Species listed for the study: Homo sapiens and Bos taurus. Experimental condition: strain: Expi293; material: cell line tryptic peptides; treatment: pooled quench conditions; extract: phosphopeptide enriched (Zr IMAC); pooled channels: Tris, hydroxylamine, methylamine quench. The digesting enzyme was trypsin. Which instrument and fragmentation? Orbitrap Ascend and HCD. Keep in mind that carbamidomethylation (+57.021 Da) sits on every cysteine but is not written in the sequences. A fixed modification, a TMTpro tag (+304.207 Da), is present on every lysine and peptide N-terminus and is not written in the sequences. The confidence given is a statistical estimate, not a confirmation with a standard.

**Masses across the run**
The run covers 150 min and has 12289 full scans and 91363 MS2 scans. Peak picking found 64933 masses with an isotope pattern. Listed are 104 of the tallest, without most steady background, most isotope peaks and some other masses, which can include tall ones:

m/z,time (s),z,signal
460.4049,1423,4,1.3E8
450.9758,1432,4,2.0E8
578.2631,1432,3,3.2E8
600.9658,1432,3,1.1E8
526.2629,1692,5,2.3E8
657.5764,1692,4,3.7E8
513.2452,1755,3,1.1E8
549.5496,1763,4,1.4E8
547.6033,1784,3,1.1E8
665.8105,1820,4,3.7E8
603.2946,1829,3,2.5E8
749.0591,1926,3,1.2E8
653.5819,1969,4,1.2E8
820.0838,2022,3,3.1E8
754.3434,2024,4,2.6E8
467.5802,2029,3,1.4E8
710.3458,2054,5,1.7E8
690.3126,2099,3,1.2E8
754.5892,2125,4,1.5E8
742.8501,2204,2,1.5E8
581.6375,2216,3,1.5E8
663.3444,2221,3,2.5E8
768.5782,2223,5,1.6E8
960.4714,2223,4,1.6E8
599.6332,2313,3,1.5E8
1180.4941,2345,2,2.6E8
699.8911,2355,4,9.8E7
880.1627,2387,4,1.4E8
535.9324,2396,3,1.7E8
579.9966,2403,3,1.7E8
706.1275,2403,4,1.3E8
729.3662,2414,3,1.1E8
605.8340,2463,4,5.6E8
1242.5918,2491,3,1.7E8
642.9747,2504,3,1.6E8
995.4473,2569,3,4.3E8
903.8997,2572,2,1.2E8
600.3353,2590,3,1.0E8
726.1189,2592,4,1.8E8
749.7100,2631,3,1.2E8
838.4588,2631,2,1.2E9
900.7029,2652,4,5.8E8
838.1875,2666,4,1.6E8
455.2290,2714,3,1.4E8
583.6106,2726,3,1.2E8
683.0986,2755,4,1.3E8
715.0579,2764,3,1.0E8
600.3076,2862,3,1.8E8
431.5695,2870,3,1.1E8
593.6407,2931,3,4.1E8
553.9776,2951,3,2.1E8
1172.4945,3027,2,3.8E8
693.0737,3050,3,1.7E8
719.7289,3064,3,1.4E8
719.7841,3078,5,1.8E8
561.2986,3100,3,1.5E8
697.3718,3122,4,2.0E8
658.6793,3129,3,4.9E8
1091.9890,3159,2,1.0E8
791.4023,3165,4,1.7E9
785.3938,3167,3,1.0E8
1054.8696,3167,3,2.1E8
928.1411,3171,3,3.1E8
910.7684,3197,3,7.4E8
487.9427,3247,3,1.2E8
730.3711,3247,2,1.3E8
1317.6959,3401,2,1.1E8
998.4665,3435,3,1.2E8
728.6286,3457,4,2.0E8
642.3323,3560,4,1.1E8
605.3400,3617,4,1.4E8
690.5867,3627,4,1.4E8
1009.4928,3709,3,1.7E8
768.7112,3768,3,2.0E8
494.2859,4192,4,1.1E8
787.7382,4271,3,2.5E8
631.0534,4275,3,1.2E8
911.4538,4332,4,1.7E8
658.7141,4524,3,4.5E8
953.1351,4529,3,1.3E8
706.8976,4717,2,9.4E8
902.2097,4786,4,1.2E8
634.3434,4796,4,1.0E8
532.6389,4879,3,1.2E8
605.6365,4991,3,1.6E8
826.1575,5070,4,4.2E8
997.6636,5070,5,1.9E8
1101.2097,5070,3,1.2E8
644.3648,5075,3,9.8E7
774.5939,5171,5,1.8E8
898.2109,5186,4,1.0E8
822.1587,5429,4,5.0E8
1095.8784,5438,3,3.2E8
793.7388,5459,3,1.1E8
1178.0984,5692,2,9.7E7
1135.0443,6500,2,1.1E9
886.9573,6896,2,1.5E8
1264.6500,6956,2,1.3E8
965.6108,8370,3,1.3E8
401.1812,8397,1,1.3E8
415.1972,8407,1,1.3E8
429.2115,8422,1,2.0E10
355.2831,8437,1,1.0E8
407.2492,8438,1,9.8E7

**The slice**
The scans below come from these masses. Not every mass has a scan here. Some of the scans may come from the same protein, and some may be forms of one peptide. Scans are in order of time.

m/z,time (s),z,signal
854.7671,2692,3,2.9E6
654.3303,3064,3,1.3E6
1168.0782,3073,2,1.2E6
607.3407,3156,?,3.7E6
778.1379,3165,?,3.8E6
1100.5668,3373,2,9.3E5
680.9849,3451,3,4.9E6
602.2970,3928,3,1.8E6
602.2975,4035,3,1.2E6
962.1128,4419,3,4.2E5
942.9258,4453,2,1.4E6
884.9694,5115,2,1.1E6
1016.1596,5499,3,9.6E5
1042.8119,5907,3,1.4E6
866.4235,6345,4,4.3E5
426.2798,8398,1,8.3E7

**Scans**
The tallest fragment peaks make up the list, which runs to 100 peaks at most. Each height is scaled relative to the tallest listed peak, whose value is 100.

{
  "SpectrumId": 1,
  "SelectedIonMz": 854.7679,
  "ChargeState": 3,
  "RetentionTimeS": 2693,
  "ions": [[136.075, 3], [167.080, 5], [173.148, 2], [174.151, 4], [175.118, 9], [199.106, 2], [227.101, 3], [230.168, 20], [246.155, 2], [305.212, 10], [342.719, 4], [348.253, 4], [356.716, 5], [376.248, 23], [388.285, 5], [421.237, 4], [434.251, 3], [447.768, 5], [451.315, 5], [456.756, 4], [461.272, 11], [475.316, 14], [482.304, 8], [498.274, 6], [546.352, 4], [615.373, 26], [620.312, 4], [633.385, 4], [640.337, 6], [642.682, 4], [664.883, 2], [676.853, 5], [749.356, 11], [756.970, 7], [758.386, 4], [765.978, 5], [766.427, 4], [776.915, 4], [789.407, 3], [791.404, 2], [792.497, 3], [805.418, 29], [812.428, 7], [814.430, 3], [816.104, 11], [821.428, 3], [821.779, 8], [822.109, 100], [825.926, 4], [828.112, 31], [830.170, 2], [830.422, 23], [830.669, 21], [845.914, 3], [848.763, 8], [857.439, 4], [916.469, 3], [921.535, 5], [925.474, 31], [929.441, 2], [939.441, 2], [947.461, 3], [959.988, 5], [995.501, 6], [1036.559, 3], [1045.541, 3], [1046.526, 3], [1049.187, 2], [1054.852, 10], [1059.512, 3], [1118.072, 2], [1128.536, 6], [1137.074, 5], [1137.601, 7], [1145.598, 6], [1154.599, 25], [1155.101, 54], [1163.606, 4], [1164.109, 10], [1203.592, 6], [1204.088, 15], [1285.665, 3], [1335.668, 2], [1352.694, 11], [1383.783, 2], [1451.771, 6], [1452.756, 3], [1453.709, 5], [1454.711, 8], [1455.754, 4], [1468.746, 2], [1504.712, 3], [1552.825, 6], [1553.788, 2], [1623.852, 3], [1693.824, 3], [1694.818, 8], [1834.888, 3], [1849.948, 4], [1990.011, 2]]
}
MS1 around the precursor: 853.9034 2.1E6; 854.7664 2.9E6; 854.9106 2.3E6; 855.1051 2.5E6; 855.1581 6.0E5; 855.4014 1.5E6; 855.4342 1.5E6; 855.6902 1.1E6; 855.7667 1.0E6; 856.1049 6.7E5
Sequence: AVAS(ph)PEATVSQTDENKAR
Est. probability: 0.99
Annotated peaks: 175.12 y1+, 246.16 y2+, 305.21 tag ion, 348.25 a1+, 376.25 b1+, 461.27 y5++, 475.32 b2+, 546.35 b3+, 615.37 b4-H3PO4+, 676.85 y9++, 776.92 y11++, 792.50 y4+, 812.43 y12++, 822.11 precursor-H3PO4+++, 848.76 precursor-H2O+++, 916.47 y14-H2O++, 921.54 y5+, 925.47 y14++, 939.44 b6+, 959.99 y15-H3PO4++, 995.50 y16-H3PO4++, 1036.56 y6+, 1137.60 y7+, 1145.60 b17-H3PO4++, 1335.67 y9-NH3+, 1352.69 y9+, 1451.77 y10+, 1552.83 y11+, 1623.85 y12+, 1849.95 y14+, 1990.01 y16-H3PO4+

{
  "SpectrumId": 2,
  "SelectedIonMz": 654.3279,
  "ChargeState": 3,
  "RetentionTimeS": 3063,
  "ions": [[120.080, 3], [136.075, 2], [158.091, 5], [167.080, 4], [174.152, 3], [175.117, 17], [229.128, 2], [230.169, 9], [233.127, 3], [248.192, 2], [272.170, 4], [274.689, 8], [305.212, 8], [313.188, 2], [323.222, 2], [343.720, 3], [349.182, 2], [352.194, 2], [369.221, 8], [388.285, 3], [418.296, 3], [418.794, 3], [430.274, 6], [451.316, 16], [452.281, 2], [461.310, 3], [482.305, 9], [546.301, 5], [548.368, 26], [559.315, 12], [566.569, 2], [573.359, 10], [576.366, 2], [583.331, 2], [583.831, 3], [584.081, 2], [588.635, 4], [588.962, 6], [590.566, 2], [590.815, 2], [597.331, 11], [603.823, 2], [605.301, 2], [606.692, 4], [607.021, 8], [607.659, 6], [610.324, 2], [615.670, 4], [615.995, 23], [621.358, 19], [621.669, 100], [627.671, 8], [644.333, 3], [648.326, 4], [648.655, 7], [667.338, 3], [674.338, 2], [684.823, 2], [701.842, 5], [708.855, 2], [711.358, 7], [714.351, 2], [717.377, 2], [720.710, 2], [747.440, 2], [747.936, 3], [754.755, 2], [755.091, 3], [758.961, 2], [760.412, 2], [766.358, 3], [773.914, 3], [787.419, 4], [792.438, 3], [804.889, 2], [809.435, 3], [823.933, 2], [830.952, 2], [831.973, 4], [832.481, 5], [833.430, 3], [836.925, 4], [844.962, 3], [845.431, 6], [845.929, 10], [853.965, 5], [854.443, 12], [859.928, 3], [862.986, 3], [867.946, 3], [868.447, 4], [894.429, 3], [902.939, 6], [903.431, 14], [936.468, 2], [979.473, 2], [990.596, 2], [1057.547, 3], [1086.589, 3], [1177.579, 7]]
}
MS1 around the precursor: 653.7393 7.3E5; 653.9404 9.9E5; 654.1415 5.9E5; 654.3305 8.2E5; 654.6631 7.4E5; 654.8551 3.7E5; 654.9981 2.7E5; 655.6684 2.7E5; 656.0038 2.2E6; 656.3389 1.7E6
Sequence: RS(ph)RPTSFADELAAR
Est. probability: 0.99
Annotated peaks: 120.08 imm. F, 158.09 y1-NH3+, 175.12 y1+, 229.13 y2-NH3+, 305.21 tag ion, 343.72 b3-H3PO4++, 430.27 y4+, 461.31 b1+, 559.32 y5+, 621.67 precursor-H3PO4+++, 644.33 b8++, 648.33 precursor-H2O+++, 648.66 precursor-NH3+++, 667.34 y12++, 674.34 y6+, 701.84 b9++, 717.38 b10-H3PO4++, 766.36 b10++, 773.91 b11-H3PO4++, 809.44 b12-H3PO4++, 844.96 b13-H3PO4++, 979.47 y9+, 1177.58 y11+

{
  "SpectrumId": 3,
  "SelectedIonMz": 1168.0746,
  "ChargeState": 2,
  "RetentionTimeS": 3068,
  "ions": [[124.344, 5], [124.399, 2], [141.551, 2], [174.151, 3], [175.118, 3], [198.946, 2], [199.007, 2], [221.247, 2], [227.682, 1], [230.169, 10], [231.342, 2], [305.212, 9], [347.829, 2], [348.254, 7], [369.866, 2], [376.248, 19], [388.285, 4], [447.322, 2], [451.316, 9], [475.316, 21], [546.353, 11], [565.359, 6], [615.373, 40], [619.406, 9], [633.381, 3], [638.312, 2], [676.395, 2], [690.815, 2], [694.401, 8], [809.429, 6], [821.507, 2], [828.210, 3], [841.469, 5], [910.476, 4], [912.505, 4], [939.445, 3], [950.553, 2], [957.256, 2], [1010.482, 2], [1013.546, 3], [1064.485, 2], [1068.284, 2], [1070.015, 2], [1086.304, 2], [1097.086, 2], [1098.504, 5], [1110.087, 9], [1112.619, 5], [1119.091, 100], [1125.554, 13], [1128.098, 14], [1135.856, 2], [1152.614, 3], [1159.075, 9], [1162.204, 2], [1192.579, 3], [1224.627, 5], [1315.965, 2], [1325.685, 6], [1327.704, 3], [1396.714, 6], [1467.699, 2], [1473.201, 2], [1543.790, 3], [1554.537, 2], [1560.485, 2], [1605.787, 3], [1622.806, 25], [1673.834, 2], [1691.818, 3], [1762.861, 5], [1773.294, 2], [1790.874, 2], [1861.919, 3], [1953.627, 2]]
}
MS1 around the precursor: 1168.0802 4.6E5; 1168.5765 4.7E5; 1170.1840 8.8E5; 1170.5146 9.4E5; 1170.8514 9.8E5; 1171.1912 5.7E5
Relative to scan 1, this peptide measures about 227.15 Da lighter. Shared peaks include scan 1's b1+, b2+, b3+ and b6+. Shifted by that mass: scan 1's y4+ to 565.36 (y2+ here), y5+ to 694.40 (y3+ here), y6+ to 809.43 (y4+ here), y9+ to 1125.55 (y7+ here), y10+ to 1224.63 (y8+ here).
Sequence: AVAS(ph)PEATVSQTDENK
Est. probability: 0.99
Annotated peaks: 305.21 tag ion, 348.25 a1+, 376.25 b1+, 447.32 a2+, 451.32 y1+, 475.32 b2+, 546.35 b3+, 565.36 y2+, 615.37 b4-H3PO4+, 676.40 y3-H2O+, 694.40 y3+, 809.43 y4+, 841.47 b6-H3PO4+, 910.48 y5+, 912.51 b7-H3PO4+, 939.45 b6+, 1010.48 b7+, 1013.55 b8-H3PO4+, 1112.62 b9-H3PO4+, 1119.09 precursor-H3PO4++, 1125.55 y7+, 1159.08 precursor-H2O++, 1192.58 b9-H2O+, 1224.63 y8+, 1325.69 y9+, 1327.70 b11-H3PO4+, 1396.71 y10+, 1543.79 b13-H3PO4+, 1605.79 y12-NH3+, 1622.81 y12+, 1691.82 y13-H3PO4+, 1762.86 y14-H3PO4+, 1861.92 y15-H3PO4+

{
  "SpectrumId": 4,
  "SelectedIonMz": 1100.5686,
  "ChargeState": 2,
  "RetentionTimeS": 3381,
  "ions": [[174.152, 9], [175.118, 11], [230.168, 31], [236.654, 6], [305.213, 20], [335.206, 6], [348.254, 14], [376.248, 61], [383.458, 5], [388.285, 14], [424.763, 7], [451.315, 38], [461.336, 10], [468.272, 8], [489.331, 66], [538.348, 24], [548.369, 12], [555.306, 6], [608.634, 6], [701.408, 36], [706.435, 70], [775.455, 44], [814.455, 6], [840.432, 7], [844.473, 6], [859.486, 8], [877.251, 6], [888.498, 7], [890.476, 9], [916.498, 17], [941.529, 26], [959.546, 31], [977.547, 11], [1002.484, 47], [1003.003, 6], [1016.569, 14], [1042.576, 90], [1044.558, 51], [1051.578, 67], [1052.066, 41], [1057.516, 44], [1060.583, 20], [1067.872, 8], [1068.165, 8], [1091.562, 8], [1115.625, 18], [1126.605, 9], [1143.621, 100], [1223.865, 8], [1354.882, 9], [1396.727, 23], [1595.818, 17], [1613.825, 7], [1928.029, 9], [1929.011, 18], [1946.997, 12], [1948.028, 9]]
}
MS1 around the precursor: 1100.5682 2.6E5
Sequence: ALPDSQQVPSS(ph)PASK
Est. probability: 0.95
Annotated peaks: 305.21 tag ion, 348.25 a1+, 376.25 b1+, 451.32 y1+, 461.34 a2+, 489.33 b2+, 538.35 y2+, 701.41 b4+, 706.44 y4+, 775.46 y5-H3PO4+, 888.50 a6+, 916.50 b6+, 959.55 y7-H3PO4+, 1044.56 b7+, 1051.58 precursor-H3PO4++, 1057.52 y7+, 1091.56 precursor-H2O++, 1115.63 a8+, 1126.61 b8-NH3+, 1143.62 b8+, 1396.73 b11-H3PO4+, 1613.83 y13-H3PO4+

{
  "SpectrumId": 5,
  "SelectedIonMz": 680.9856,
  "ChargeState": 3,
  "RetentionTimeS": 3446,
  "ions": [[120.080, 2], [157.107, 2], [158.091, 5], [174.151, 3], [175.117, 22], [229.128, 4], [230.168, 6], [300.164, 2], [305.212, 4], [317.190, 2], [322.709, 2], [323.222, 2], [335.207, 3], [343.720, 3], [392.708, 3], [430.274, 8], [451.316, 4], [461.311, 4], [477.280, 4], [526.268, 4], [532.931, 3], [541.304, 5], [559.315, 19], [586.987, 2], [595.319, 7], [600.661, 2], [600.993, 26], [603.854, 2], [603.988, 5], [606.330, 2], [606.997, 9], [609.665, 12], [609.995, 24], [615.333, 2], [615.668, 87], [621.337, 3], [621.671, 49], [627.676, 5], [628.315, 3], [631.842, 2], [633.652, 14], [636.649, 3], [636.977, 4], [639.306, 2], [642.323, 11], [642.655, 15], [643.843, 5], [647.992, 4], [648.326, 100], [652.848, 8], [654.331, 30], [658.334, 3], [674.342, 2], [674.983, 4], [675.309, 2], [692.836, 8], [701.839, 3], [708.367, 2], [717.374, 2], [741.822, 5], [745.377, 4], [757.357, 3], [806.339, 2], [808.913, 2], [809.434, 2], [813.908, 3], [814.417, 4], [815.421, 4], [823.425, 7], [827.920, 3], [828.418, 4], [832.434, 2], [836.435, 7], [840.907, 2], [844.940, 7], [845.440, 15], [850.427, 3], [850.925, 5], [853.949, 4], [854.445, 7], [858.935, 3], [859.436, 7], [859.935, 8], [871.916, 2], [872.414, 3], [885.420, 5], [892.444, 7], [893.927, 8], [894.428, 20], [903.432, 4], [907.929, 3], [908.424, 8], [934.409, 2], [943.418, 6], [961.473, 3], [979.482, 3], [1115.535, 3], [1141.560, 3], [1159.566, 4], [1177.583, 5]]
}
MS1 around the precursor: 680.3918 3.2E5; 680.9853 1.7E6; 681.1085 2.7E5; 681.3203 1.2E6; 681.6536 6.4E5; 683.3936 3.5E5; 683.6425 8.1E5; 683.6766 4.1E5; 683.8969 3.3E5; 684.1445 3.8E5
Against scan 2, this peptide measures about 79.97 Da heavier. Shared peaks include scan 2's b1+, y1+, y4+, y5+ and y6+. Shifted by that mass, divided by the ion's charge: scan 2's b9++ to 741.82, b10++ to 806.34.
Sequence: RS(ph)RPTS(ph)FADELAAR
Est. probability: 0.65
Runners-up: RS(ph)RPT(ph)SFADELAAR (prob. 0.30)
Same sequence; the site is what is uncertain.
Annotated peaks, taking the likeliest candidate: 120.08 imm. F, 157.11 y1-H2O+, 158.09 y1-NH3+, 175.12 y1+, 229.13 y2-NH3+, 300.16 y3-NH3+, 305.21 tag ion, 317.19 y3+, 343.72 b3-H3PO4++, 392.71 b3++, 430.27 y4+, 461.31 b1+, 526.27 b6-H3PO4++, 541.30 y5-H2O+, 559.32 y5+, 648.33 precursor-H3PO4+++, 658.33 y12-H3PO4++, 674.34 y6+, 674.98 precursor-H2O+++, 675.31 precursor-NH3+++, 692.84 b9-H3PO4++, 741.82 b9++, 745.38 y7+, 757.36 b10-H3PO4++, 806.34 b10++, 892.44 y8+, 961.47 y9-H3PO4+, 1159.57 y11-H3PO4+

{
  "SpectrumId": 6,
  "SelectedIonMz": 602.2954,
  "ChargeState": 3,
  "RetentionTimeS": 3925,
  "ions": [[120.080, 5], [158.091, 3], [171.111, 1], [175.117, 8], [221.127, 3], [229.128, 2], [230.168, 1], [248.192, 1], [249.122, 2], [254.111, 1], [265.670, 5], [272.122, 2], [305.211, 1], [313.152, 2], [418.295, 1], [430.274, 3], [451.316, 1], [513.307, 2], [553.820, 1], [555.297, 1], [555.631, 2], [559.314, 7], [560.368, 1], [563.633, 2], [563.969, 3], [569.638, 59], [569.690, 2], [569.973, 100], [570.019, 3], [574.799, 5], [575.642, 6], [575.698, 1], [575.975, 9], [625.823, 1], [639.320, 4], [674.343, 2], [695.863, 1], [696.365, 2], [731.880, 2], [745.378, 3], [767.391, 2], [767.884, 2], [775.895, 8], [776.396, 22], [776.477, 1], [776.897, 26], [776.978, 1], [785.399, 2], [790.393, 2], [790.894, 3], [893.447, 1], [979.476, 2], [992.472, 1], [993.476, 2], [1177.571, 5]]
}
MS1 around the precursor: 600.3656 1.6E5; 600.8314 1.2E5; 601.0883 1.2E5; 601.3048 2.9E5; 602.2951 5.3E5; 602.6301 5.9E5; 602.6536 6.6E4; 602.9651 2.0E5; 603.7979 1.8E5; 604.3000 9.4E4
Against scan 2, this peptide measures about 156.10 Da lighter. The peaks in common include scan 2's y1+, y4+, y5+, y6+, y9+ and y11+.
Sequence: S(ph)RPTSFADELAAR
Est. probability: 0.99
Annotated peaks: 120.08 imm. F, 158.09 y1-NH3+, 175.12 y1+, 229.13 y2-NH3+, 265.67 b2-H3PO4++, 305.21 tag ion, 430.27 y4+, 559.31 y5+, 569.64 precursor-H3PO4+++, 569.97 precursor-H3PO4+++ isotope, 574.80 b8-H3PO4++, 639.32 b9-H3PO4++, 674.34 y6+, 695.86 b10-H3PO4++, 696.37 b10-H3PO4++ isotope, 745.38 y7+, 979.48 y9+, 1177.57 y11+

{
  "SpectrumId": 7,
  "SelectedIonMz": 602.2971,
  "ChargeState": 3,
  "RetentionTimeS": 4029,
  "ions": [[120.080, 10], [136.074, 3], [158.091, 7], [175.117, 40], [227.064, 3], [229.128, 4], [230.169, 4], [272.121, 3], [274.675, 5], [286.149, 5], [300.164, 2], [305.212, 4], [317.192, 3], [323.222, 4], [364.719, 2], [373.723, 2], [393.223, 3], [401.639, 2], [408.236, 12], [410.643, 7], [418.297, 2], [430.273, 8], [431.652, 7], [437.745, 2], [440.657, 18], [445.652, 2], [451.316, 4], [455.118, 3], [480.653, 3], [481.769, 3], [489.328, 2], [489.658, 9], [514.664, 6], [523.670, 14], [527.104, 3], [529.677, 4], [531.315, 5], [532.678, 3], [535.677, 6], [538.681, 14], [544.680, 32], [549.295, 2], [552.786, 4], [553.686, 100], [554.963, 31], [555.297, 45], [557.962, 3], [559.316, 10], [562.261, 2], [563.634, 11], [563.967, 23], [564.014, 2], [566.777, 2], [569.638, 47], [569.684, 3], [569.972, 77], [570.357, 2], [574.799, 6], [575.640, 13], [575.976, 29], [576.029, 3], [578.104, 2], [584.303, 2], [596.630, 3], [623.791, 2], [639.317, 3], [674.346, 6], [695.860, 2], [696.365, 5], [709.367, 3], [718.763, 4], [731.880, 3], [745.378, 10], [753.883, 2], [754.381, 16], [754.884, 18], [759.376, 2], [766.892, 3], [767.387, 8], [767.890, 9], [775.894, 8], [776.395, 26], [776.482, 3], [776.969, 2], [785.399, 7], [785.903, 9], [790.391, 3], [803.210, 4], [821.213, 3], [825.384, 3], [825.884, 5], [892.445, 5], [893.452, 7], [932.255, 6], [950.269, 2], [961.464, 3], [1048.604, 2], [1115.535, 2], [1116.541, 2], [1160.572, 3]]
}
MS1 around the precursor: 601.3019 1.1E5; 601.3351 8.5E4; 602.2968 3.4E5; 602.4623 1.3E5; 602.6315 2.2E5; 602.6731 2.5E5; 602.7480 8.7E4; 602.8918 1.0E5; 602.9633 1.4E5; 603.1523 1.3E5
Same precursor as scan 6, but 2 min later. A modification may sit on another residue here, which would move the fragments between the two sites. Recurring here: scan 6's y1+, y4+, y5+, y6+ and y7+.
Sequence: SRPTS(ph)FADELAAR
Est. probability: 0.80
Runners-up: SRPT(ph)SFADELAAR (prob. 0.15)
Same sequence; the site is what is uncertain.
Annotated peaks, taking the likeliest candidate: 120.08 imm. F, 158.09 y1-NH3+, 175.12 y1+, 229.13 y2-NH3+, 274.68 b2++, 300.16 y3-NH3+, 305.21 tag ion, 317.19 y3+, 364.72 b4-H2O++, 373.72 b4++, 408.24 b5-H3PO4++, 430.27 y4+, 481.77 b6-H3PO4++, 531.32 b2-NH3+, 559.32 y5+, 569.64 precursor-H3PO4+++, 569.97 precursor-H3PO4+++ isotope, 574.80 b8-H3PO4++, 623.79 b8++, 639.32 b9-H3PO4++, 674.35 y6+, 695.86 b10-H3PO4++, 745.38 y7+, 766.89 b12-H3PO4++, 892.45 y8+, 961.46 y9-H3PO4+

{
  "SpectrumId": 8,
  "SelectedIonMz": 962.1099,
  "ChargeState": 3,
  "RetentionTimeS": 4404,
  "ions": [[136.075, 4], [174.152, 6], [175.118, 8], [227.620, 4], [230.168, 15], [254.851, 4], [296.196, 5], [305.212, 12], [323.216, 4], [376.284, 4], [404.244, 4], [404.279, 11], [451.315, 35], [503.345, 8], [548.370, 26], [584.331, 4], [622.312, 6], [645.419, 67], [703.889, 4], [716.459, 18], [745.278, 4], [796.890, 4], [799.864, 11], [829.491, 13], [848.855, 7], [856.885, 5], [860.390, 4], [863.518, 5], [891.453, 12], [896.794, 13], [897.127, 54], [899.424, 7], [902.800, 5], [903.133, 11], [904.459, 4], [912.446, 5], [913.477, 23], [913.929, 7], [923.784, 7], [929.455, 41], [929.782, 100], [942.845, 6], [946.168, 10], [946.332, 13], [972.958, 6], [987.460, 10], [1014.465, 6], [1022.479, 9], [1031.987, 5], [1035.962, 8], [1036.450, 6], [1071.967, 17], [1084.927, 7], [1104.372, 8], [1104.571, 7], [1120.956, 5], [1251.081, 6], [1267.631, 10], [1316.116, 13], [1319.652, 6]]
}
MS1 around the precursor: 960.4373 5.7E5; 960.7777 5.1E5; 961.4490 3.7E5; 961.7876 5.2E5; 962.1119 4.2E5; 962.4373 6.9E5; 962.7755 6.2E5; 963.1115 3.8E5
Sequence: ERRT(ph)PS(ph)DDEEDNLFAPPK
Est. probability: 0.90
Annotated peaks: 305.21 tag ion, 323.22 y3++, 451.32 y1+, 548.37 y2+, 645.42 y3+, 716.46 y4+, 829.49 b4-H3PO4+, 848.86 b11-H3PO4++, 863.52 y5+, 929.46 precursor-H3PO4+++, 929.78 precursor-H3PO4+++ isotope, 946.33 b12-NH3++, 1035.96 b14-H3PO4++, 1084.93 b14++

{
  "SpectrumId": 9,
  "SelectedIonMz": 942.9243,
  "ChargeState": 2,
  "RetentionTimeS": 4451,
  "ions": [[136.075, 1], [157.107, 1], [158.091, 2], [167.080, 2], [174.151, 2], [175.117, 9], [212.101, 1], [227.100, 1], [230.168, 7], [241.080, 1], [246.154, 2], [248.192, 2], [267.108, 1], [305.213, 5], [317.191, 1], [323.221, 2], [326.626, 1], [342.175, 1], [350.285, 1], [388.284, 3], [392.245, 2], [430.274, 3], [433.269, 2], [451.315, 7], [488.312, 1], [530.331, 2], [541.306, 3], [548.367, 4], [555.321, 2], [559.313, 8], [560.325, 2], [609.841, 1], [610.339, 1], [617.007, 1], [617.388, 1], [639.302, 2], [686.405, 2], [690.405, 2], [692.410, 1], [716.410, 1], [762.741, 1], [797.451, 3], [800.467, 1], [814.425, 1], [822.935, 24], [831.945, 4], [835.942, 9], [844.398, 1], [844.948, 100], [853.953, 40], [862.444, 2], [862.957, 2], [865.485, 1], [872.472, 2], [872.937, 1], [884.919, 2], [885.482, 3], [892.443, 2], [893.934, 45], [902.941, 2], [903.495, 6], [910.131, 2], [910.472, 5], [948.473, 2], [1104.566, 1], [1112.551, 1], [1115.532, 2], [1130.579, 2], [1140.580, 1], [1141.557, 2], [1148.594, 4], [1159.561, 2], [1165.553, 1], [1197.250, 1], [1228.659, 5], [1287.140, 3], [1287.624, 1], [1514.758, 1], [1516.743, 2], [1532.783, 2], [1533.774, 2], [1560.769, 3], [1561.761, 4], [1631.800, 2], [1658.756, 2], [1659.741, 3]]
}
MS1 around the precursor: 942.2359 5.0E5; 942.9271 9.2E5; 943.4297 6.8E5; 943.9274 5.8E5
Against scan 6, the neutral mass is about 79.97 Da heavier. Recurring here: scan 6's y1+, y4+ and y5+.
Sequence: S(ph)RPTS(ph)FADELAAR
Est. probability: 0.75
Runners-up: S(ph)RPT(ph)SFADELAAR (prob. 0.25)
Same sequence; the site is what is uncertain.
Annotated peaks, taking the likeliest candidate: 157.11 y1-H2O+, 158.09 y1-NH3+, 175.12 y1+, 246.15 y2+, 305.21 tag ion, 317.19 y3+, 430.27 y4+, 530.33 b2-H3PO4+, 541.31 y5-H2O+, 559.31 y5+, 892.44 y8+, 893.93 precursor-H3PO4++, 1159.56 y11-H3PO4+

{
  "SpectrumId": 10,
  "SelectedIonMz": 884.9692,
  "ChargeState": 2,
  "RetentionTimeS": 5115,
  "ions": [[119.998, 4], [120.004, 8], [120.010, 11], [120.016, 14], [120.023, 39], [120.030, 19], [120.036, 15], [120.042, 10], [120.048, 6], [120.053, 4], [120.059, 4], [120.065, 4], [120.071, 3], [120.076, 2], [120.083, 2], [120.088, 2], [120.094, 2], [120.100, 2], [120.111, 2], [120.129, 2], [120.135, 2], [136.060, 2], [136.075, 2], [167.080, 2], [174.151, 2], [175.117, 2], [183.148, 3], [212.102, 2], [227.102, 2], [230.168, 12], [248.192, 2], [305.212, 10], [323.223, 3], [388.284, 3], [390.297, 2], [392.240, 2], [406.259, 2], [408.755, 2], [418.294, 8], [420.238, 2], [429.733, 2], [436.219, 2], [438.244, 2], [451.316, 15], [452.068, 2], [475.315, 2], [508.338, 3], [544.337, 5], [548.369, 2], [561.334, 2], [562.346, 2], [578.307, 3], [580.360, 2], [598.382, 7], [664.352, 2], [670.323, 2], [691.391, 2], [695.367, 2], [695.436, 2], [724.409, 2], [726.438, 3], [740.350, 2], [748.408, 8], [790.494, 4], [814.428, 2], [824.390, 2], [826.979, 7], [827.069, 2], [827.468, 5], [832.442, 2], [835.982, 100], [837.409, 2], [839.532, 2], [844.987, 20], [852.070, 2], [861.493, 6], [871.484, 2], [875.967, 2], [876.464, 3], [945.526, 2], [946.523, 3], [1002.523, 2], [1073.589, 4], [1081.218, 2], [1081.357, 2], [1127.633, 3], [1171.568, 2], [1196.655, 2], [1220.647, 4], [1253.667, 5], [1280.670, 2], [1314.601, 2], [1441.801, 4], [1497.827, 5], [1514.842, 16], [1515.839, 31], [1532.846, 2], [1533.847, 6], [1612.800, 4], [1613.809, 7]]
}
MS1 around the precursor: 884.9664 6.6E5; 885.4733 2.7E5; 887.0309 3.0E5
Sequence: LGS(ph)SSNLQFK
Est. probability: 0.45
Runners-up: LGSSS(ph)NLQFK (prob. 0.30); LGSS(ph)SNLQFK (prob. 0.20)
Same sequence; the site is what is uncertain.
Annotated peaks, taking the likeliest candidate: 305.21 tag ion, 390.30 a1+, 418.29 b1+, 451.32 y1+, 475.32 b2+, 544.34 b3-H3PO4+, 598.38 y2+, 726.44 y3+, 832.44 b6-H3PO4+, 835.98 precursor-H3PO4++, 839.53 y4+, 875.97 precursor-H2O++, 876.46 precursor-NH3++, 945.53 b7-H3PO4+, 1073.59 b8-H3PO4+, 1127.63 y7+, 1171.57 b8+, 1196.66 y8-H3PO4+, 1220.65 b9-H3PO4+, 1253.67 y9-H3PO4+

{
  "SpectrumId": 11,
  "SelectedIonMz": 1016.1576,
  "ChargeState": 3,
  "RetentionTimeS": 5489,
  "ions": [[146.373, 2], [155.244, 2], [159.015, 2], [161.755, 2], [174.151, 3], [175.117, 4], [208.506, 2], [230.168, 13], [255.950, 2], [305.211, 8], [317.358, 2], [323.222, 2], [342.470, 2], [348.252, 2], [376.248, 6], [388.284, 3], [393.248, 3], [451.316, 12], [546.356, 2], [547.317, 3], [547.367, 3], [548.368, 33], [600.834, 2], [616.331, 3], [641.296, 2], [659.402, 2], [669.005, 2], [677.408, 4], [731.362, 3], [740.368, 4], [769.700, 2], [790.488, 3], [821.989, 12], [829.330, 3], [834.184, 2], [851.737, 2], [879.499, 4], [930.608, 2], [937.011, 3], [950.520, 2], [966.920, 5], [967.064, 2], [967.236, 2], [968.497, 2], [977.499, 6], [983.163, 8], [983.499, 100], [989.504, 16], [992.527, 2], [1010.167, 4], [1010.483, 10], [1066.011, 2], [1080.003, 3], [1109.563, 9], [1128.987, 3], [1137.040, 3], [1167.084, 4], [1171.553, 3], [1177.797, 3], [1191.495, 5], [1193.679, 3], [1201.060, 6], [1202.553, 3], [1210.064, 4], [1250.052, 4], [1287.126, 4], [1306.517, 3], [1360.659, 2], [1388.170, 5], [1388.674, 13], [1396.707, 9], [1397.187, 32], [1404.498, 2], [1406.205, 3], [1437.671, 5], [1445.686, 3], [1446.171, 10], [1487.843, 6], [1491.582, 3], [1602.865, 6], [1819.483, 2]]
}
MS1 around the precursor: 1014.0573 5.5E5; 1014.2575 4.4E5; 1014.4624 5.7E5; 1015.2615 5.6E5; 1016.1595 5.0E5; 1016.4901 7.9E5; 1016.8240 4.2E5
Sequence: AGNS(ph)DSEEDDANGRVELILEPK
Est. probability: 0.99
Annotated peaks: 305.21 tag ion, 348.25 a1+, 376.25 b1+, 451.32 y1+, 548.37 y2+, 616.33 b4-H3PO4+, 659.40 y3-H2O+, 677.41 y3+, 731.36 b5-H3PO4+, 790.49 y4+, 821.99 y12++, 829.33 b5+, 879.50 y13++, 937.01 y14++, 966.92 b16-H3PO4++, 983.50 precursor-H3PO4+++, 992.53 y15-H2O++, 1010.48 precursor-NH3+++, 1080.00 b18-H3PO4++, 1109.56 y17++, 1128.99 b18++, 1167.08 y18++, 1191.50 b9-H3PO4+, 1201.06 b20-H3PO4++, 1250.05 b20++, 1287.13 y21-H3PO4++, 1306.52 b10-H3PO4+, 1404.50 b10+

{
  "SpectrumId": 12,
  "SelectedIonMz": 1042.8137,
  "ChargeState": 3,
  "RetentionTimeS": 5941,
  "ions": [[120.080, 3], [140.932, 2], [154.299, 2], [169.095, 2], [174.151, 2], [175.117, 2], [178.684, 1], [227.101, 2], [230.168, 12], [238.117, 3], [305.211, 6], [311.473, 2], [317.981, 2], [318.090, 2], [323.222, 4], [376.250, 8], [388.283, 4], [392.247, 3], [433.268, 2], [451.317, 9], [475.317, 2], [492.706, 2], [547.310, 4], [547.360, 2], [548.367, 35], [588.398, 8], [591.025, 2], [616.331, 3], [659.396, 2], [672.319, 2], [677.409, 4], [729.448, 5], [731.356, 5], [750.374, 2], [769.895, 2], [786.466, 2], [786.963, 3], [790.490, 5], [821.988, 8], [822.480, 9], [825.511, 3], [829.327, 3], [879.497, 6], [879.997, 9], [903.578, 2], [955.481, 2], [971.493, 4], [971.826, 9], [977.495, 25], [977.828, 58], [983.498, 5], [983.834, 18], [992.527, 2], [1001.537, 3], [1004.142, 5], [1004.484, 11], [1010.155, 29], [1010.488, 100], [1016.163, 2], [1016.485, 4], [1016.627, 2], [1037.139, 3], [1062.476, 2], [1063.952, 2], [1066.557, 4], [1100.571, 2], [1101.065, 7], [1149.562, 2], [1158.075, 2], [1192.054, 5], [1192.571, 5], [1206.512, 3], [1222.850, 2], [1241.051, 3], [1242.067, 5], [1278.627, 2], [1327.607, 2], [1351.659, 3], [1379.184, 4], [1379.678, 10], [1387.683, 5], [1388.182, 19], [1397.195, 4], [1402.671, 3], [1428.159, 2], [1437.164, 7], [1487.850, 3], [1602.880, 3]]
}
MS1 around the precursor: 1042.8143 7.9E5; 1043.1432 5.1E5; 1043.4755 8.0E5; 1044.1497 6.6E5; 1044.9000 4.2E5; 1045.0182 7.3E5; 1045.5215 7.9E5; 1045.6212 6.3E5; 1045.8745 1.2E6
Relative to scan 11, the neutral mass is about 79.97 Da heavier. Shared peaks include scan 11's b1+, b5+, y1+, y2+, y3+, y4+, y12++ and y13++. Shifted by that mass, divided by the ion's charge: that scan's y17++ to 1149.56.
Sequence: AGNS(ph)DS(ph)EEDDANGRVELILEPK
Est. probability: 0.99
Annotated peaks: 305.21 tag ion, 376.25 b1+, 433.27 b2+, 451.32 y1+, 547.31 b3+, 548.37 y2+, 616.33 b4-H3PO4+, 659.40 y3-H2O+, 677.41 y3+, 729.45 y10++, 731.36 b5-H3PO4+, 786.47 y11++, 786.96 y11++ isotope, 790.49 y4+, 821.99 y12++, 829.33 b5+, 879.50 y13++, 880.00 y13++ isotope, 903.58 y5+, 992.53 y15-H2O++, 1001.54 y15++, 1010.16 precursor-H3PO4+++, 1010.49 precursor-H3PO4+++ isotope, 1037.14 precursor-NH3+++, 1100.57 y17-H3PO4++, 1149.56 y17++, 1158.08 y18-H3PO4++, 1241.05 b20-H3PO4++

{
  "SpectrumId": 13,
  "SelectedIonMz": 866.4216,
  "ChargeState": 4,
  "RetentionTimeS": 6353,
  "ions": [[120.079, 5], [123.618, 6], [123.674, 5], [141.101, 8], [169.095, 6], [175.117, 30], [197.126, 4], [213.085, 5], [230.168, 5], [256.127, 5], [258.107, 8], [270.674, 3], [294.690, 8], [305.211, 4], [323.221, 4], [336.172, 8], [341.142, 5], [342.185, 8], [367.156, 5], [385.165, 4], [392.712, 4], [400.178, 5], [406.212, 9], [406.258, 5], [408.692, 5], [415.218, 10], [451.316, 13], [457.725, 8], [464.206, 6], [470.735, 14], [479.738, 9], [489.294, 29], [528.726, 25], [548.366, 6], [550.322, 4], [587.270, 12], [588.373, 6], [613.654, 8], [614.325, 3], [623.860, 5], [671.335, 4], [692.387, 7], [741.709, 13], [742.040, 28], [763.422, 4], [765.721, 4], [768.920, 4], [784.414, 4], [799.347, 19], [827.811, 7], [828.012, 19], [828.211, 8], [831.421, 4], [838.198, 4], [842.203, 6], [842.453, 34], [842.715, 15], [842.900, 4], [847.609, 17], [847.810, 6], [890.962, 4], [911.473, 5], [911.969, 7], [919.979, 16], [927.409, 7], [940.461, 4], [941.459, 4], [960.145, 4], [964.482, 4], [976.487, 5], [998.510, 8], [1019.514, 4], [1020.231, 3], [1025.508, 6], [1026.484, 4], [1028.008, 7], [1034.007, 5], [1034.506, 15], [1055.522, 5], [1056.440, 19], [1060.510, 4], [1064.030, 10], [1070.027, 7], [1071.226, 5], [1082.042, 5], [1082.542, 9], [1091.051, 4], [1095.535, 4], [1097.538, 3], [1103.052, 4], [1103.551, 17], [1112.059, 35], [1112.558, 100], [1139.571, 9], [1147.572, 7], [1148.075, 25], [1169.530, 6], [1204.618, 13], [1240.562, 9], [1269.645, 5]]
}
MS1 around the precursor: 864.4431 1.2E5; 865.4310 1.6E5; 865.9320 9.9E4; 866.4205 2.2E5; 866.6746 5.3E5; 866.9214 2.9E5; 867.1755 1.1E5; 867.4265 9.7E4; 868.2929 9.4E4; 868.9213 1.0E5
Sequence: TT(ph)PDQELAPASEPVWERPWSVEEIRR
Est. probability: 0.90
Annotated peaks: 175.12 y1+, 256.13 int PAS, 305.21 tag ion, 341.14 int PDQ, 385.17 int PASE, 392.71 y6-NH3++, 406.26 b1+, 489.29 b2-H3PO4+, 587.27 b2+, 613.65 y14+++, 741.71 y18+++, 742.04 y18+++ isotope, 799.35 b4+, 911.47 y14-NH3++, 911.97 y14-NH3++ isotope, 919.98 y14++, 927.41 b5+, 1028.01 y16++, 1056.44 b6+, 1097.54 b17-H3PO4++, 1103.05 y18-H2O++, 1103.55 y18-NH3++, 1112.06 y18++, 1147.57 y19++, 1169.53 b7+, 1240.56 b8+

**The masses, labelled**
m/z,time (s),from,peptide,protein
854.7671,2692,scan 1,AVAS(ph)PEATVSQTDENKAR,WASHC2A (or a close relative)
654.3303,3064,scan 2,RS(ph)RPTSFADELAAR,WASHC2A (or a close relative)
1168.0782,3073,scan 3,AVAS(ph)PEATVSQTDENK,WASHC2A (or a close relative)
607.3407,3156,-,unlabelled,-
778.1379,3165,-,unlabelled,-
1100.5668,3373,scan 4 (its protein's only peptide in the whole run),ALPDSQQVPSS(ph)PASK,RGS12 (rests on one peptide)
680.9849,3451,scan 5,RS(ph)RPTS(ph)FADELAAR (site uncertain),WASHC2A (or a close relative)
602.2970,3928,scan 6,S(ph)RPTSFADELAAR,WASHC2A (or a close relative)
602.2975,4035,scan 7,SRPTS(ph)FADELAAR (site uncertain),WASHC2A (or a close relative)
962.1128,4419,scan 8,ERRT(ph)PS(ph)DDEEDNLFAPPK,WASHC2A (or a close relative)
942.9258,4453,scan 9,S(ph)RPTS(ph)FADELAAR (site uncertain),WASHC2A (or a close relative)
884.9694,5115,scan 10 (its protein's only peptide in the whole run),LGS(ph)SSNLQFK (site uncertain),DLG5 (rests on one peptide)
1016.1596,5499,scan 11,AGNS(ph)DSEEDDANGRVELILEPK,WASHC2A (or a close relative)
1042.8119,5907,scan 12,AGNS(ph)DS(ph)EEDDANGRVELILEPK,WASHC2A (or a close relative)
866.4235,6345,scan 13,TT(ph)PDQELAPASEPVWERPWSVEEIRR,WASHC2A
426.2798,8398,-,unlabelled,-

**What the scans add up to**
- Scans 1, 2, 3, 5, 6, 7, 8, 9, 11, 12 and 13: 7 peptides of WASH complex subunit 2A (WASHC2A, Q641Q2). These scans cover residues 5-30, 155-176, 283-296, 328-345 and 495-512 of its 1341 residues. 6 of the peptides could also come from a close relative.